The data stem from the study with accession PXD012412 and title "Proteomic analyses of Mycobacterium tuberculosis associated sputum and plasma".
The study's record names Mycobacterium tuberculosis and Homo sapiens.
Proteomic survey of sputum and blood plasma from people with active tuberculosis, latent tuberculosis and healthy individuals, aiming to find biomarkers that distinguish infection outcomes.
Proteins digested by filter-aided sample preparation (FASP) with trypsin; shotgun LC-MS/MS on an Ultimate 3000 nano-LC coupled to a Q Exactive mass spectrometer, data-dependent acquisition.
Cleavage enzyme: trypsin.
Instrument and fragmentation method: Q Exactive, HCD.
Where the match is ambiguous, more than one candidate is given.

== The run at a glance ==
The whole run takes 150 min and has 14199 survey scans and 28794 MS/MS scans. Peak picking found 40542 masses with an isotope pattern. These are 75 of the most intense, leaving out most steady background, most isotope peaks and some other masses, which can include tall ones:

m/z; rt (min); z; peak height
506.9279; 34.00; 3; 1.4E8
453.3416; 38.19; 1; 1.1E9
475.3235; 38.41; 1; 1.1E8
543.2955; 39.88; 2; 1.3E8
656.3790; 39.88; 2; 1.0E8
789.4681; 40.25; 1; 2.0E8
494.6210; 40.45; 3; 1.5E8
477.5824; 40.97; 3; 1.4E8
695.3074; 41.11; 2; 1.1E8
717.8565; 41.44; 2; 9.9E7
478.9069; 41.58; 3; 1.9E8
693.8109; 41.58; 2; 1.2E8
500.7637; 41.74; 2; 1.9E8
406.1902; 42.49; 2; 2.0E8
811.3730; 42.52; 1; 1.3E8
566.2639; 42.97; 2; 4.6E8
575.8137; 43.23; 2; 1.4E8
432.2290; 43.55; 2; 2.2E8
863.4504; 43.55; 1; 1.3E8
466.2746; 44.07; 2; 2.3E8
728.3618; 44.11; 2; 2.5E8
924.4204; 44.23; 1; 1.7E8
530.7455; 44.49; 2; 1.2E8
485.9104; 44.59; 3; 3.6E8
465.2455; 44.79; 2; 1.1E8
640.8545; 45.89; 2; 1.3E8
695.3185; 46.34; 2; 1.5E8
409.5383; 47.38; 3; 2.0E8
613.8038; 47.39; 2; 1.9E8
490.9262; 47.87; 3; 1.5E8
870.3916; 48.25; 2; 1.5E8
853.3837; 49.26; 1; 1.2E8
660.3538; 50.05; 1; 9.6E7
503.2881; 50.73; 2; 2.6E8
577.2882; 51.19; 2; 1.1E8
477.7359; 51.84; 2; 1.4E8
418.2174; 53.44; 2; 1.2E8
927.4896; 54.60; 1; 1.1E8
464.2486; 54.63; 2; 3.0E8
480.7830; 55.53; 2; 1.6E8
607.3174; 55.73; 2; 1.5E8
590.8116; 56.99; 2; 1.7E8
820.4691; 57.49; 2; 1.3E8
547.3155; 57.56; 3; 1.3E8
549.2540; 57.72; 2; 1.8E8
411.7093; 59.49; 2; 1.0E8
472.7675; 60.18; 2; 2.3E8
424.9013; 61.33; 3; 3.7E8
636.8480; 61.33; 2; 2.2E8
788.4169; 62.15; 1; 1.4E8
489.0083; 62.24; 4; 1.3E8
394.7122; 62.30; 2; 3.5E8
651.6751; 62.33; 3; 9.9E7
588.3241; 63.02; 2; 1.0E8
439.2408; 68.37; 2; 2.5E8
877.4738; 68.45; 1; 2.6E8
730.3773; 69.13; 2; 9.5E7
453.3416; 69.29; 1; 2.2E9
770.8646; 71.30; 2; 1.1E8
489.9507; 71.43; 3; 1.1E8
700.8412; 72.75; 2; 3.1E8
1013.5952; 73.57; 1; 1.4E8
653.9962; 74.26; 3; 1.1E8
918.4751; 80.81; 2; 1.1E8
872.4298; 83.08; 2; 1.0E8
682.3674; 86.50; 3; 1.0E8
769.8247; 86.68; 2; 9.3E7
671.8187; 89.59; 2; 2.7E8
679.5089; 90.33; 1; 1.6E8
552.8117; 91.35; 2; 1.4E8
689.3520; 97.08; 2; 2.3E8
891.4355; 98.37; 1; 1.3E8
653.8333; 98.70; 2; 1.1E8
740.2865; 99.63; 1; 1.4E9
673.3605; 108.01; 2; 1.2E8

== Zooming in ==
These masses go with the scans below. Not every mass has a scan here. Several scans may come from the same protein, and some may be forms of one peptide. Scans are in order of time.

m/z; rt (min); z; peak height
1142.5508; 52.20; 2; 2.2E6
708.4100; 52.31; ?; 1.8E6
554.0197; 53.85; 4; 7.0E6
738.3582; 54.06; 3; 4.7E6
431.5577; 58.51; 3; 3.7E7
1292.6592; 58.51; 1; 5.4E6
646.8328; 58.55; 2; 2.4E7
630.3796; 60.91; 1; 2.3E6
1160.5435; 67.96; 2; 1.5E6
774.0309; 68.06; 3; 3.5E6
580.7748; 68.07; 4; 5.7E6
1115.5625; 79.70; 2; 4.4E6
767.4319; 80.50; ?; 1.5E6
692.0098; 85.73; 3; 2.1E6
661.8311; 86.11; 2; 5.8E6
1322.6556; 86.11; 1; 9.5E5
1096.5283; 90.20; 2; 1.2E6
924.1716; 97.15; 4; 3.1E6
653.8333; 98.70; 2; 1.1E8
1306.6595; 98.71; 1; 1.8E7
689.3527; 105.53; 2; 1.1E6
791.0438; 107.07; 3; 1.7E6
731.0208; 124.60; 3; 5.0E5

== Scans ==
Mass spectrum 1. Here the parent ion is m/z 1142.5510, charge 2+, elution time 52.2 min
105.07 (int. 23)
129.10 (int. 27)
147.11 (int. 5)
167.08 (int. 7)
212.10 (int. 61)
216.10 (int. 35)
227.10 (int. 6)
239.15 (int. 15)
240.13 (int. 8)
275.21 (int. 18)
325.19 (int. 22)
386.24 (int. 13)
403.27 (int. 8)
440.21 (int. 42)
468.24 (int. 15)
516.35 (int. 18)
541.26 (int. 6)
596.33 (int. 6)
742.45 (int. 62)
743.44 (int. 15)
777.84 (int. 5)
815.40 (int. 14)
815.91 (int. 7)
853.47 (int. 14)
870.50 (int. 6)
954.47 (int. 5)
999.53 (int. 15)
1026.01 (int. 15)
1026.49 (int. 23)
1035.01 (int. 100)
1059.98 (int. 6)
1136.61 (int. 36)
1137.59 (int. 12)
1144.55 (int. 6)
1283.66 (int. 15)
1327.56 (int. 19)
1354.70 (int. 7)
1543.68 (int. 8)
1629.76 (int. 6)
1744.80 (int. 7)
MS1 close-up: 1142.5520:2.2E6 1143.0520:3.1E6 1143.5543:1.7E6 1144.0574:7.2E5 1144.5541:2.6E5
Peptide: SQPNLDTC[Propionamide]AFHEQPELQKK (leaning)
From: Cystatin-S (CST4, P01036) (or a close relative), if the peptide is right
Peak annotations: [(1035.01, "y17^2"), (742.45, "y6"), (212.10, "PN internal"), (440.21, "PNLD internal"), (1136.61, "y9"), (216.10, "b2"), (129.10, "y1-H2O"), (1026.49, "y17-NH3^2"), (325.19, "PNL internal"), (275.21, "y2"), (516.35, "y4"), (999.53, "y8"), (1283.66, "y10"), (468.24, "QPEL internal"), (1026.01, "y17-H2O^2"), (853.47, "y7-NH3"), (815.40, "y13^2"), (386.24, "y3-NH3"), (403.27, "y3"), (1354.70, "y11"), (870.50, "y7"), (596.33, "PELQK internal"), (541.26, "PNLDT internal"), (227.10, "PE internal"), (147.11, "y1")]

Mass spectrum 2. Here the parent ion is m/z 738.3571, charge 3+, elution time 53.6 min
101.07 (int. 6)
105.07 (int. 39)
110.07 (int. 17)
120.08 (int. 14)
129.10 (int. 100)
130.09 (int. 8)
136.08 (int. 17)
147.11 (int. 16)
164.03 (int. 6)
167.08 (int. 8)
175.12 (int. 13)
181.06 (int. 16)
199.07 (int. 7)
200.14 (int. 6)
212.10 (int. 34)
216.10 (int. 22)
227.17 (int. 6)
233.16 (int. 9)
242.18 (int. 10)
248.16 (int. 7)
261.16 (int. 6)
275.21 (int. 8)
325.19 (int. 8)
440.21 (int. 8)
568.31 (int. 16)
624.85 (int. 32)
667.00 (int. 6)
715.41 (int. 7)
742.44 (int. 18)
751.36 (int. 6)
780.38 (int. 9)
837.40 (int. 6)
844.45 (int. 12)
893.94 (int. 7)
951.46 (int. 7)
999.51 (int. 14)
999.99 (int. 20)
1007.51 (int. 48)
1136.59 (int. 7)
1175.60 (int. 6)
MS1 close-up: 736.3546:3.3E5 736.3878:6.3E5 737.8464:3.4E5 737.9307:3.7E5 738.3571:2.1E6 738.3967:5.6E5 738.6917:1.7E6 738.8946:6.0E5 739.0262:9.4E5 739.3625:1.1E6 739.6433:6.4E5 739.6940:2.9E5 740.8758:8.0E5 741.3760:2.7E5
Peptide: SQPNLDTCAFHEQPELQKK (fairly confident)
From: Cystatin-S (CST4, P01036) (or a close relative)
Peak annotations: [(129.10, "y1-H2O"), (216.10, "b2"), (742.44, "y6"), (110.07, "imm. H"), (147.11, "y1"), (120.08, "imm. F"), (130.09, "y1-NH3"), (275.21, "y2"), (440.21, "PNLD internal"), (325.19, "PNL internal"), (199.07, "b2-NH3"), (1136.59, "y9"), (893.94, "y15^2"), (101.07, "imm. Q"), (837.40, "y14^2")]

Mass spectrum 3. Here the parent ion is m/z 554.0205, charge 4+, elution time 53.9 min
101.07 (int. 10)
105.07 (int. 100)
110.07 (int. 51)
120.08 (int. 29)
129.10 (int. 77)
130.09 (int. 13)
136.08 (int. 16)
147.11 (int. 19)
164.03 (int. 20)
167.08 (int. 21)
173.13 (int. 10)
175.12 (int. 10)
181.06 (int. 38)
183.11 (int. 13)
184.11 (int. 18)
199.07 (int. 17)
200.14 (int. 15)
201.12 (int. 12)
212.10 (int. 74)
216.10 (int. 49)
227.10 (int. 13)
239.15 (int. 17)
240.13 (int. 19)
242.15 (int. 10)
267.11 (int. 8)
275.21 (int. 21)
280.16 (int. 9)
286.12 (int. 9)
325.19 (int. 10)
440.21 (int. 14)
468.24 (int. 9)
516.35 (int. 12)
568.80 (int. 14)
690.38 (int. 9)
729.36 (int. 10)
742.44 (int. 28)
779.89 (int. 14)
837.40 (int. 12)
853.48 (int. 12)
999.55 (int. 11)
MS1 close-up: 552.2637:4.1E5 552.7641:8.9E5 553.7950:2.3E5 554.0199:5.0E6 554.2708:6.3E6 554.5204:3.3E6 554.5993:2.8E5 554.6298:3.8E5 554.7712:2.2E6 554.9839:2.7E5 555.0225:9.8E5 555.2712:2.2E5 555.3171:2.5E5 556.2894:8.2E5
The same neutral mass as scan 2, in a different charge state and at about the same time. Shared peaks include scan 2's b2, y1, y2, y6 and y14^2.
Peptide: SQPNLDTCAFHEQPELQKK (confident)
From: Cystatin-S (CST4, P01036) (or a close relative)
Peak annotations: [(129.10, "y1-H2O"), (110.07, "imm. H"), (216.10, "b2"), (120.08, "imm. F"), (742.44, "y6"), (275.21, "y2"), (147.11, "y1"), (199.07, "b2-NH3"), (440.21, "PNLD internal"), (568.80, "y9^2"), (779.89, "y13^2"), (130.09, "y1-NH3"), (853.48, "y7-NH3"), (516.35, "y4"), (837.40, "y14^2"), (999.55, "y8"), (325.19, "PNL internal"), (101.07, "imm. Q"), (729.36, "y12^2"), (468.24, "QPEL internal")]

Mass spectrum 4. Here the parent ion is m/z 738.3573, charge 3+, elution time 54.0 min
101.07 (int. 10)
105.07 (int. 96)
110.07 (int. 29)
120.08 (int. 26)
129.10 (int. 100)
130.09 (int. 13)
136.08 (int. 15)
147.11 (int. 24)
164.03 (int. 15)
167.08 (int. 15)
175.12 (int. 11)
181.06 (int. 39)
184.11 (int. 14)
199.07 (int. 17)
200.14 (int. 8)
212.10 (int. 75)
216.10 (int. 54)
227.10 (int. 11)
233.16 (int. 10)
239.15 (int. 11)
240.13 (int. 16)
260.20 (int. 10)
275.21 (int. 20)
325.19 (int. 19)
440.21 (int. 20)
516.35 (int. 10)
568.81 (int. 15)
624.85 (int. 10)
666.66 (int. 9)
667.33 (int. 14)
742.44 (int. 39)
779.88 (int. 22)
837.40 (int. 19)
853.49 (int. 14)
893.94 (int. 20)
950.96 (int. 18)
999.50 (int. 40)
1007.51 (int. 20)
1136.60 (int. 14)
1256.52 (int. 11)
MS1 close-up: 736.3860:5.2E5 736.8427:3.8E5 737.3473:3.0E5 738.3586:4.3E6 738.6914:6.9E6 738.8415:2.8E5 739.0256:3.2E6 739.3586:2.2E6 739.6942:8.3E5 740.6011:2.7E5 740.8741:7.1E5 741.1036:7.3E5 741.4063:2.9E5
Same precursor as scan 2 and at about the same time. Recurring here: that scan's b2, y1, y2, y6, y9, y14^2 and y15^2.
Peptide: SQPNLDTCAFHEQPELQKK (confident)
From: Cystatin-S (CST4, P01036) (or a close relative)
Peak annotations: [(129.10, "y1-H2O"), (212.10, "PN internal"), (216.10, "b2"), (742.44, "y6"), (110.07, "imm. H"), (120.08, "imm. F"), (147.11, "y1"), (779.88, "y13^2"), (440.21, "PNLD internal"), (275.21, "y2"), (893.94, "y15^2"), (837.40, "y14^2"), (325.19, "PNL internal"), (950.96, "y16^2"), (199.07, "b2-NH3"), (568.81, "y9^2"), (184.11, "PN-CO internal"), (1136.60, "y9"), (130.09, "y1-NH3"), (227.10, "PE internal"), (516.35, "y4"), (101.07, "imm. Q"), (666.66, "y17^3")]

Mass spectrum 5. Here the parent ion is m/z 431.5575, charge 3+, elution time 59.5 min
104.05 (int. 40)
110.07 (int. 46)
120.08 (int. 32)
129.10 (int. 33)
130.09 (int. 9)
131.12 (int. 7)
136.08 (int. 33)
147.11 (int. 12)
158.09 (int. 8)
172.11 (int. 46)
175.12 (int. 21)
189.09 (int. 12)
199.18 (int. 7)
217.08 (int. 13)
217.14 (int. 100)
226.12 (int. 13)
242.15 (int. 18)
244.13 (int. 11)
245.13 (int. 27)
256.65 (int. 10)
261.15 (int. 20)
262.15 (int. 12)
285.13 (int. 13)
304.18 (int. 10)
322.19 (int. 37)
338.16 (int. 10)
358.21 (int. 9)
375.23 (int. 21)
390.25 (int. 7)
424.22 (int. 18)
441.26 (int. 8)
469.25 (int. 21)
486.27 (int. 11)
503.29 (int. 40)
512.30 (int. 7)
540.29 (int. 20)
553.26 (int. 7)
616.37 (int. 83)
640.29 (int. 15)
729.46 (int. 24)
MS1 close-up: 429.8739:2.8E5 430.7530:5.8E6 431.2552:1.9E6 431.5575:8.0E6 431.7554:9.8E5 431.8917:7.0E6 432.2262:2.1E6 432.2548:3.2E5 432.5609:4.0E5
Peptide: ALHFAISEYNK (confident)
From: Cystatin-S (CST4, P01036) (or a close relative)
Peak annotations: [(110.07, "imm. H"), (322.19, "b3"), (136.08, "imm. Y"), (129.10, "y1-H2O"), (120.08, "imm. F"), (469.25, "b4"), (261.15, "y2"), (540.29, "b5"), (424.22, "y3"), (640.29, "y5"), (147.11, "y1"), (244.13, "y2-NH3"), (304.18, "b3-H2O"), (130.09, "y1-NH3"), (441.26, "a4"), (512.30, "a5"), (553.26, "y4")]

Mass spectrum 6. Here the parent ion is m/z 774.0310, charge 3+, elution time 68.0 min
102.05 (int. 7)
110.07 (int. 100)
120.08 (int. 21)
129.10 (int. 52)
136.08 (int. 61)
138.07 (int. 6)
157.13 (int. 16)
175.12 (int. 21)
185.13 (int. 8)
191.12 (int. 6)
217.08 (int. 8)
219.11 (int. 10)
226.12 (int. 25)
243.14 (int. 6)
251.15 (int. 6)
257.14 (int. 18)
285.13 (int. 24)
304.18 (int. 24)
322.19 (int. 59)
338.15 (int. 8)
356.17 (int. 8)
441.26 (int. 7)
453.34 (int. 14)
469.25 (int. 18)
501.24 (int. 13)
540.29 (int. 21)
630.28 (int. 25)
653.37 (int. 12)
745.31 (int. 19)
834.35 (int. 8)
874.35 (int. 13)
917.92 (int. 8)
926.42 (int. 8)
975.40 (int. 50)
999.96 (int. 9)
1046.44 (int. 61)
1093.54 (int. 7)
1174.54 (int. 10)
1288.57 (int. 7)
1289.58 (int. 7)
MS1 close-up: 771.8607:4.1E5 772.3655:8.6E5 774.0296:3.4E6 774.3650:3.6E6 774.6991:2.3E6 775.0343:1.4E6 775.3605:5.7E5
Relative to scan 5, the neutral mass is about 1027.42 Da heavier. The peaks in common include that scan's b3, b4 and b5. Shifted by that mass: scan 5's y1 to 1174.54 (y9 here), y2 to 1288.57 (y10 here).
Peptide: ALHFAISEYNKATEDEYYR (confident)
From: Cystatin-S (CST4, P01036)
Peak annotations: [(110.07, "imm. H"), (1046.44, "y8"), (136.08, "imm. Y"), (322.19, "b3"), (975.40, "y7"), (630.28, "y4"), (304.18, "b3-H2O"), (285.13, "HF internal"), (175.12, "y1"), (120.08, "imm. F"), (540.29, "b5"), (745.31, "y5"), (469.25, "b4"), (257.14, "HF-CO internal"), (157.13, "a2"), (874.35, "y6"), (501.24, "y3"), (653.37, "b6"), (1174.54, "y9"), (219.11, "FA internal"), (999.96, "y16^2"), (834.35, "y13^2"), (926.42, "y15^2"), (356.17, "HFA internal"), (185.13, "b2"), (217.08, "SE internal"), (1289.58, "y10 M+1"), (441.26, "a4"), (1288.57, "y10"), (102.05, "imm. E"), (251.15, "LH internal"), (243.14, "NK internal"), (191.12, "FA-CO internal")]

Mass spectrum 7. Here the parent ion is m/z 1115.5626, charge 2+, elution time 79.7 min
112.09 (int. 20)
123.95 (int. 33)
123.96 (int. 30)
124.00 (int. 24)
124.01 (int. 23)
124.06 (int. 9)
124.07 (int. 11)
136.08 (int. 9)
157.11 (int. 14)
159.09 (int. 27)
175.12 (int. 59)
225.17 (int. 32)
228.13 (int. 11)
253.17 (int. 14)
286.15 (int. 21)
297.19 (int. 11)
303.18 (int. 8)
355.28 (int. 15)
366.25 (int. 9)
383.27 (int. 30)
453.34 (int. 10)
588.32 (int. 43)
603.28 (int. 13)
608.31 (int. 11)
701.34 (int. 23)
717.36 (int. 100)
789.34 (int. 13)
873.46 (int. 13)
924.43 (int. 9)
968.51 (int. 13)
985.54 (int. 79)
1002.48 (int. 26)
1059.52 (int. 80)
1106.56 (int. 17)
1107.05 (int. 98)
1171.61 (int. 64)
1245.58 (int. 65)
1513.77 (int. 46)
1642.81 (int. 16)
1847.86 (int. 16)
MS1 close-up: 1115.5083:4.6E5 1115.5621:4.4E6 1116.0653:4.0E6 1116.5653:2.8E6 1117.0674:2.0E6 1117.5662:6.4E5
Peptide: RIIPGGIYDADLNDEWVQR (fairly confident)
From: Cystatin-S (CST4, P01036)
Peak annotations: [(717.36, "y5"), (1107.05, "precursor-NH3^2"), (1059.52, "y8"), (985.54, "b9"), (1245.58, "y10"), (1171.61, "b11"), (175.12, "y1"), (1513.77, "b14"), (588.32, "y4"), (383.27, "b3"), (159.09, "imm. W"), (286.15, "y2-NH3"), (112.09, "imm. R-NH3"), (1106.56, "precursor-H2O^2"), (1642.81, "b15"), (1847.86, "y16"), (355.28, "a3"), (157.11, "y1-H2O"), (253.17, "b2-NH3"), (603.28, "PGGIYD internal"), (968.51, "b9-NH3"), (228.13, "LN internal"), (136.08, "imm. Y"), (924.43, "y16^2"), (366.25, "b3-NH3"), (303.18, "y2")]

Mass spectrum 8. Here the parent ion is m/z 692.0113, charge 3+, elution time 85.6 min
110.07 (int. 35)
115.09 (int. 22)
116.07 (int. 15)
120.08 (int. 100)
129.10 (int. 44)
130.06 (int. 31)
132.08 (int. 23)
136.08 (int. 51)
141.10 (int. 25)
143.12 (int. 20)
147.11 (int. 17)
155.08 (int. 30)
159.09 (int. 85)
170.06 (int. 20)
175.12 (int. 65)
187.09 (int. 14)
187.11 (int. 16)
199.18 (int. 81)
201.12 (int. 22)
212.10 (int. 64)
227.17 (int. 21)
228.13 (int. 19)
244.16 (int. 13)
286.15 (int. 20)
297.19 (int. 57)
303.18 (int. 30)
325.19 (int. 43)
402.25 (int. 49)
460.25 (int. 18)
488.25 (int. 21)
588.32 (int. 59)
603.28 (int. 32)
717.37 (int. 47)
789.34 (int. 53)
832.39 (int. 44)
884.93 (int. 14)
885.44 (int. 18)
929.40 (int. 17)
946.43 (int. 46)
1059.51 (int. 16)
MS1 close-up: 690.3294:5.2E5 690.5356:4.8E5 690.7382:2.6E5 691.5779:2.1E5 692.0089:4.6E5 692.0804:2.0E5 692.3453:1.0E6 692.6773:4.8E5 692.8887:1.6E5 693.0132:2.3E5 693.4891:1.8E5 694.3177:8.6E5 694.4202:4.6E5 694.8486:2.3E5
Compared with scan 7, the neutral mass is about 156.10 Da lighter. Shared peaks include scan 7's y1, y2, y4, y5 and y8. Moved by the same mass: scan 7's b3 to 227.17 (b2 here).
Peptide: IIPGGIYDADLNDEWVQR (confident)
From: Cystatin-S (CST4, P01036)
Peak annotations: [(159.09, "imm. W"), (199.18, "a2"), (175.12, "y1"), (212.10, "PGG internal"), (588.32, "y4"), (136.08, "imm. Y"), (402.25, "y3"), (717.37, "y5"), (946.43, "y7"), (832.39, "y6"), (325.19, "IPGG internal"), (603.28, "PGGIYD internal"), (303.18, "y2"), (155.08, "PG internal"), (488.25, "PGGIY internal"), (227.17, "b2"), (286.15, "y2-NH3"), (228.13, "LN internal"), (929.40, "y7-NH3"), (1059.51, "y8")]

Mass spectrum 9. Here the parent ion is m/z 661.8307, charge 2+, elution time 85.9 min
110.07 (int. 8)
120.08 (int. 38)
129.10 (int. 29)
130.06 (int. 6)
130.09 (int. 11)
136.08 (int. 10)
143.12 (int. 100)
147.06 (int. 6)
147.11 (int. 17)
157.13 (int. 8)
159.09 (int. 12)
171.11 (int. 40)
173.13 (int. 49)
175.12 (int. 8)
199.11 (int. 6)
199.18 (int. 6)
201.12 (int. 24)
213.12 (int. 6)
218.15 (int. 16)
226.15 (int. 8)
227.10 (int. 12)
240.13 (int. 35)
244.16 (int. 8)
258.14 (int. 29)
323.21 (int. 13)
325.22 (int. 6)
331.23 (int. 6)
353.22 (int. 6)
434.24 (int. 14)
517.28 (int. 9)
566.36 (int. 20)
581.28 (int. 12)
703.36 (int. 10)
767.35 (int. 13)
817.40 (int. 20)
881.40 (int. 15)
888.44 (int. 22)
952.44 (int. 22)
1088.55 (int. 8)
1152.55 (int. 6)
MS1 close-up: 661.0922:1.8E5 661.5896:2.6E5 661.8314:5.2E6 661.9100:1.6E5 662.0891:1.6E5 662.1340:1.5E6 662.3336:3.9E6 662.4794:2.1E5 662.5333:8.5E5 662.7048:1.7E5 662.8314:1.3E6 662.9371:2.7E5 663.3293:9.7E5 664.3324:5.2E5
Peptide: GISLANWM[Oxidation]CLAK (confident)
From: Lysozyme C (LYZ, P61626)
Peak annotations: [(143.12, "a2"), (171.11, "b2"), (240.13, "b3-H2O"), (258.14, "b3"), (129.10, "y1-H2O"), (201.12, "y2-NH3"), (952.44, "y8"), (888.44, "y8-CH4SO"), (817.40, "y7-CH4SO"), (147.11, "y1"), (218.15, "y2"), (881.40, "y7"), (434.24, "y4"), (767.35, "y6"), (581.28, "y5"), (159.09, "imm. W"), (130.09, "y1-NH3"), (703.36, "y6-CH4SO"), (517.28, "y5-CH4SO"), (1088.55, "y10-CH4SO"), (1152.55, "y10"), (353.22, "b4-H2O"), (331.23, "y3")]

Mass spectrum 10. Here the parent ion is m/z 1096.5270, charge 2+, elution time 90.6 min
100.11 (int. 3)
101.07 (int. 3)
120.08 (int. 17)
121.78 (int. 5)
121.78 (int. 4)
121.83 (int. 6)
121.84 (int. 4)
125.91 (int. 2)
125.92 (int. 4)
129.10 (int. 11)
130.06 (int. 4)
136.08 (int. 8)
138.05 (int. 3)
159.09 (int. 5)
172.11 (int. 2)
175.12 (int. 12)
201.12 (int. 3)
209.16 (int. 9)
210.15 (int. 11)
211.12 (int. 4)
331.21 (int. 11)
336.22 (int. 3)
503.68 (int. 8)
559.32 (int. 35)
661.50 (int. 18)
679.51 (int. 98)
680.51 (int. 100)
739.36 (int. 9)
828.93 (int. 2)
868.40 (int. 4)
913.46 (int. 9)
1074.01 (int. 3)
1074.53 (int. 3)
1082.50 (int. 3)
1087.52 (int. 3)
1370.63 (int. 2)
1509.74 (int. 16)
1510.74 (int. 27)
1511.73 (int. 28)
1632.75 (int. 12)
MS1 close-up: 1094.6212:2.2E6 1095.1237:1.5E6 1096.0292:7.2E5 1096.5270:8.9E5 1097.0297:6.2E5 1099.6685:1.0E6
Peptide: AREQTFGGVNYFFDVEVGR as its M+1 isotope (tentative)
From: Cystatin-S (CST4, P01036), if the peptide is right
Peak annotations: [(559.32, "y5"), (120.08, "imm. F"), (1632.75, "b14"), (175.12, "y1"), (331.21, "y3"), (136.08, "imm. Y"), (211.12, "b2-NH3"), (101.07, "imm. Q"), (1087.52, "precursor-NH3^2"), (1370.63, "b12")]

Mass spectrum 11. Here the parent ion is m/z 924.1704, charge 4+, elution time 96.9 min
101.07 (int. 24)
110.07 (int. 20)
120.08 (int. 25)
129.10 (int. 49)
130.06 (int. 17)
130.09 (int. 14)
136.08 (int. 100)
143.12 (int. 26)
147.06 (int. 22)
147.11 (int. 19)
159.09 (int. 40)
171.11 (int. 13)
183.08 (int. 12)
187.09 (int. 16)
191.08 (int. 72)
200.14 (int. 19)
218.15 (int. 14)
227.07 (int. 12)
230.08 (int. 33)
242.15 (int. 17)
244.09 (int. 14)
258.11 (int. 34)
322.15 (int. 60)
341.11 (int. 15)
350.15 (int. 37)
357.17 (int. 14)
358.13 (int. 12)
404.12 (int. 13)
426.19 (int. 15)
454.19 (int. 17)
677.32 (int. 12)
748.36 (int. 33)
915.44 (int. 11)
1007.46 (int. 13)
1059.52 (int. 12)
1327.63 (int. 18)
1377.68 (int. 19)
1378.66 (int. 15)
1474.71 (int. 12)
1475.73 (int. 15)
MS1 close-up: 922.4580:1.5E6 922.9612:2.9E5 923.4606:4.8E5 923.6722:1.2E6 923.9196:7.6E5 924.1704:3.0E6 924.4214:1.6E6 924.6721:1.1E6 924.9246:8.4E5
Peptide: YWC[Propionamide]NDGKTPGAVNACHLSCSALLQDNIADAVACAK (doubtful)
From: Lysozyme C (LYZ, P61626), if the peptide is right
Peak annotations: [(136.08, "imm. Y"), (322.15, "a2"), (129.10, "y1-H2O"), (159.09, "imm. W"), (350.15, "b2"), (258.11, "ADA internal"), (748.36, "y8"), (101.07, "imm. Q"), (110.07, "imm. H"), (147.11, "y1"), (200.14, "y2-H2O"), (242.15, "AVA internal"), (1378.66, "y28^2"), (357.17, "LQD internal"), (218.15, "y2"), (130.09, "y1-NH3"), (404.12, "C[Propionamide]ND internal"), (358.13, "QDN internal"), (677.32, "y7")]

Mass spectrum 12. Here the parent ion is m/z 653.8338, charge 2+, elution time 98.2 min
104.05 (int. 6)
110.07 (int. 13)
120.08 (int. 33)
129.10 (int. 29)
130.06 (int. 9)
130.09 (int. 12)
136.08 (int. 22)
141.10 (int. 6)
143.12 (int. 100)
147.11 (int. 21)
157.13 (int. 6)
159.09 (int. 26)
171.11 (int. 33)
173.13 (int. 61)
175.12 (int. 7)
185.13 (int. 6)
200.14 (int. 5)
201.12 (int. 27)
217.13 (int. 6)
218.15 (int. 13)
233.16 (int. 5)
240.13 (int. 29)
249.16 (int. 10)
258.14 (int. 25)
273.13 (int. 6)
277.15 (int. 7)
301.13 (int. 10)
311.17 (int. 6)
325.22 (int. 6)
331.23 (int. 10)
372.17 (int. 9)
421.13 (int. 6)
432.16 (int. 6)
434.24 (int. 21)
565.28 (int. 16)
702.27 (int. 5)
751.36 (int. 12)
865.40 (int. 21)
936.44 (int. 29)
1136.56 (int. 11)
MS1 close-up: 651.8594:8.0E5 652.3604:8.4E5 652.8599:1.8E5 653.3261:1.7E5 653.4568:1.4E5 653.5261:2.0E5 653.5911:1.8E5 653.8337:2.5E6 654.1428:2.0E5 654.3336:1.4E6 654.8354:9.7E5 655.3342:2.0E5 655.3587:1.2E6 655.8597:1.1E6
Relative to scan 9, this peptide measures about 15.99 Da lighter. Recurring here: scan 9's b2, b3, y1, y2, y3 and y4. Shifted by that mass: scan 9's y5 to 565.28, y6 to 751.36, y7 to 865.40, y8 to 936.44, y10 to 1136.56.
Peptide: GISLANWMCLAK (confident)
From: Lysozyme C (LYZ, P61626)
Peak annotations: [(143.12, "a2"), (171.11, "b2"), (936.44, "y8"), (240.13, "b3-H2O"), (129.10, "y1-H2O"), (201.12, "y2-NH3"), (159.09, "imm. W"), (258.14, "b3"), (147.11, "y1"), (865.40, "y7"), (434.24, "y4"), (565.28, "y5"), (218.15, "y2"), (751.36, "y6"), (130.09, "y1-NH3"), (1136.56, "y10"), (331.23, "y3"), (301.13, "NW internal"), (372.17, "ANW internal"), (157.13, "LA-CO internal"), (421.13, "WMC internal"), (185.13, "LA internal"), (273.13, "NW-CO internal"), (104.05, "imm. M"), (200.14, "y2-H2O")]

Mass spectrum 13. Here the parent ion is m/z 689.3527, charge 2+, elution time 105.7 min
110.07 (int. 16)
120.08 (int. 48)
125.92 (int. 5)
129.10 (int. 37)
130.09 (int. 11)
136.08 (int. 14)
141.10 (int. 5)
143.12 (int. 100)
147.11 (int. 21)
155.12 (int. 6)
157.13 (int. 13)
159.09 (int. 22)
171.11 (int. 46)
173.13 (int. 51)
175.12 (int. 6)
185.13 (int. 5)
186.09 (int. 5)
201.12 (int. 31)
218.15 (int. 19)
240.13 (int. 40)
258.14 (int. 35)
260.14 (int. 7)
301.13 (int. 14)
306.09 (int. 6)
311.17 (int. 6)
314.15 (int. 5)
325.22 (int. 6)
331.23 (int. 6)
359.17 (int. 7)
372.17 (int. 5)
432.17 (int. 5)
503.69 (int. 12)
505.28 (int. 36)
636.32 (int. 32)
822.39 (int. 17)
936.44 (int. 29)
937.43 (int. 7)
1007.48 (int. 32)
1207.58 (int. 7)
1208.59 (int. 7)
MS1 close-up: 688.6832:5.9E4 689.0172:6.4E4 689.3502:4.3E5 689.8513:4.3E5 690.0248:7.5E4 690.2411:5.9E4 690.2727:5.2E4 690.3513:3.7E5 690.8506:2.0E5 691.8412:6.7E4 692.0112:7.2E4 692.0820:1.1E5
Relative to scan 12, this peptide measures about 71.04 Da heavier. The peaks in common include scan 12's b2, b3, y1, y2 and y3. Moved by the same mass: scan 12's y4 to 505.28, y5 to 636.32, y6 to 822.39, y7 to 936.44, y8 to 1007.48.
Peptide: GISLANWMC[Propionamide]LAK (fairly confident)
From: Lysozyme C (LYZ, P61626)
Peak annotations: [(143.12, "a2"), (171.11, "b2"), (240.13, "b3-H2O"), (129.10, "y1-H2O"), (505.28, "y4"), (258.14, "b3"), (636.32, "y5"), (1007.48, "y8"), (201.12, "y2-NH3"), (936.44, "y7"), (159.09, "imm. W"), (147.11, "y1"), (218.15, "y2"), (822.39, "y6"), (301.13, "NW internal"), (157.13, "LA-CO internal"), (130.09, "y1-NH3"), (1208.59, "y10 M+1"), (1207.58, "y10"), (359.17, "C[Propionamide]LA internal"), (331.23, "y3"), (306.09, "MC[Propionamide] internal"), (185.13, "LA internal"), (432.17, "NWM internal"), (372.17, "ANW internal"), (186.09, "AN internal")]

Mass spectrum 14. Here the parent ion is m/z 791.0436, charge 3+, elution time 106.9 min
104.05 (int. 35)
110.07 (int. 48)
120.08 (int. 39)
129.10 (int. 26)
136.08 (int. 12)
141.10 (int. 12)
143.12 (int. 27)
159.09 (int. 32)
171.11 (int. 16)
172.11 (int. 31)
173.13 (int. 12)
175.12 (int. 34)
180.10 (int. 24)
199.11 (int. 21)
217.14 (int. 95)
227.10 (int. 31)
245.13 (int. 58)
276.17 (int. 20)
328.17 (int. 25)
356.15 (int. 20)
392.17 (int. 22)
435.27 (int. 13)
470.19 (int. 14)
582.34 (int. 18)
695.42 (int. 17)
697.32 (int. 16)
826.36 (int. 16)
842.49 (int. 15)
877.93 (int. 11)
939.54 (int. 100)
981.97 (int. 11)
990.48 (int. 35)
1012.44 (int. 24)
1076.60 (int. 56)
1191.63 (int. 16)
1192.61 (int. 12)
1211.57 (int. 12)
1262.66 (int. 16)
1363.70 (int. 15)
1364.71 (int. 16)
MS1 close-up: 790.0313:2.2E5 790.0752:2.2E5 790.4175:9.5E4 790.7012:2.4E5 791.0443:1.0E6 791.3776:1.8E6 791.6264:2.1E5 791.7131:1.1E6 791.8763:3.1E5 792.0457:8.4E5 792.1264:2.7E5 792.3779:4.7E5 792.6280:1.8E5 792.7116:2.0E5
Peptide: GISLANWMC[Propionamide]LAKWESGYNTR (doubtful)
From: Lysozyme C (LYZ, P61626), if the peptide is right
Peak annotations: [(104.05, "imm. M"), (175.12, "y1"), (159.09, "imm. W"), (143.12, "a2"), (1012.44, "y8"), (276.17, "y2"), (697.32, "y6"), (171.11, "b2"), (826.36, "y7"), (1211.57, "y10"), (136.08, "imm. Y")]

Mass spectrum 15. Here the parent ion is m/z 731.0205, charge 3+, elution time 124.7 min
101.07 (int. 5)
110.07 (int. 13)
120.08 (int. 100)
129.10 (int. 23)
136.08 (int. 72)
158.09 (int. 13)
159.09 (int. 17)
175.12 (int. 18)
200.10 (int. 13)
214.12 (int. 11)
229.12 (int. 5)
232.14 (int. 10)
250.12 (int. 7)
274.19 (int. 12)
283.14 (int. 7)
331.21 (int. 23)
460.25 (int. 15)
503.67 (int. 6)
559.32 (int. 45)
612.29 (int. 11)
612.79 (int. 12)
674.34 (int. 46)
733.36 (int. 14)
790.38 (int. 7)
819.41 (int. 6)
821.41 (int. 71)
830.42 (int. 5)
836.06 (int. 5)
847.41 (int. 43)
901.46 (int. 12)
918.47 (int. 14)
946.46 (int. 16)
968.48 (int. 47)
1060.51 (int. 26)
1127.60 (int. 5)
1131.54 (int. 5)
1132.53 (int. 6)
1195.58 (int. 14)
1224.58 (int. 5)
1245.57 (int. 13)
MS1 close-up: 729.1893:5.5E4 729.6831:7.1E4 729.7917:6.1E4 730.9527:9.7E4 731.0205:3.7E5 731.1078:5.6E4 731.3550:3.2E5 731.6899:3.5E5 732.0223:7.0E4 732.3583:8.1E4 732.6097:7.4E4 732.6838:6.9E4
Peptide: AREQTFGGVNYFFDVEVGR (confident)
From: Cystatin-S (CST4, P01036)
Peak annotations: [(120.08, "imm. F"), (136.08, "imm. Y"), (821.41, "y7"), (968.48, "y8"), (674.34, "y6"), (559.32, "y5"), (847.41, "b8"), (1060.51, "b10"), (331.21, "y3"), (175.12, "y1"), (946.46, "b9"), (460.25, "y4"), (733.36, "b6"), (918.47, "a9"), (1245.57, "y10"), (158.09, "y1-NH3"), (612.79, "b11^2 M+1"), (214.12, "VN internal"), (612.29, "b11^2"), (232.14, "y2"), (790.38, "b7"), (1132.53, "y9 M+1"), (819.41, "a8"), (229.12, "VE internal"), (1131.54, "y9"), (101.07, "imm. Q")]

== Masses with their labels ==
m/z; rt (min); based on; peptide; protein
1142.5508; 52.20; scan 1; SQPNLDTC[Propionamide]AFHEQPELQKK (uncertain); CST4 (or a close relative), if the peptide is right
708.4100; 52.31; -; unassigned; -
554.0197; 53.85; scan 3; SQPNLDTCAFHEQPELQKK; CST4 (or a close relative)
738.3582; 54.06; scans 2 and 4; SQPNLDTCAFHEQPELQKK; CST4 (or a close relative)
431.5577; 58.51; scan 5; ALHFAISEYNK; CST4 (or a close relative)
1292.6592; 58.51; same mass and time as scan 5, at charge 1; ALHFAISEYNK; CST4 (or a close relative)
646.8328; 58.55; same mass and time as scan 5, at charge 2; ALHFAISEYNK; CST4 (or a close relative)
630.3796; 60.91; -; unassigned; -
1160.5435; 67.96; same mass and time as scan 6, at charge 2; ALHFAISEYNKATEDEYYR; CST4
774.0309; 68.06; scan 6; ALHFAISEYNKATEDEYYR; CST4
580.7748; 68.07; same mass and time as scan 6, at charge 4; ALHFAISEYNKATEDEYYR; CST4
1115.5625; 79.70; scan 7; RIIPGGIYDADLNDEWVQR; CST4
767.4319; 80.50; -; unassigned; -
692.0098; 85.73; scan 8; IIPGGIYDADLNDEWVQR; CST4
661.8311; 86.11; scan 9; GISLANWM[Oxidation]CLAK; LYZ
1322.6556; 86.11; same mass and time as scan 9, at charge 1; GISLANWM[Oxidation]CLAK; LYZ
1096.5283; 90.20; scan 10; AREQTFGGVNYFFDVEVGR as its M+1 isotope (uncertain); CST4, if the peptide is right
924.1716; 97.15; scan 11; YWC[Propionamide]NDGKTPGAVNACHLSCSALLQDNIADAVACAK (only a guess); LYZ, if the peptide is right
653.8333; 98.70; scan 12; GISLANWMCLAK; LYZ
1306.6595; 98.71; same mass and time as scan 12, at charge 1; GISLANWMCLAK; LYZ
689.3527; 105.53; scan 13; GISLANWMC[Propionamide]LAK; LYZ
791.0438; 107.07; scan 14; GISLANWMC[Propionamide]LAKWESGYNTR (only a guess); LYZ, if the peptide is right
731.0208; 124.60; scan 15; AREQTFGGVNYFFDVEVGR; CST4

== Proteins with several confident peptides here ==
- Scans 2, 3, 4, 5, 6, 7, 8 and 15: 6 peptides of Cystatin-S (CST4, P01036). These scans cover residues 28-65, 73-91 and 97-115 of its 141 residues. 2 of the peptides could also come from a close relative. Scans 1 and 10 may belong here too.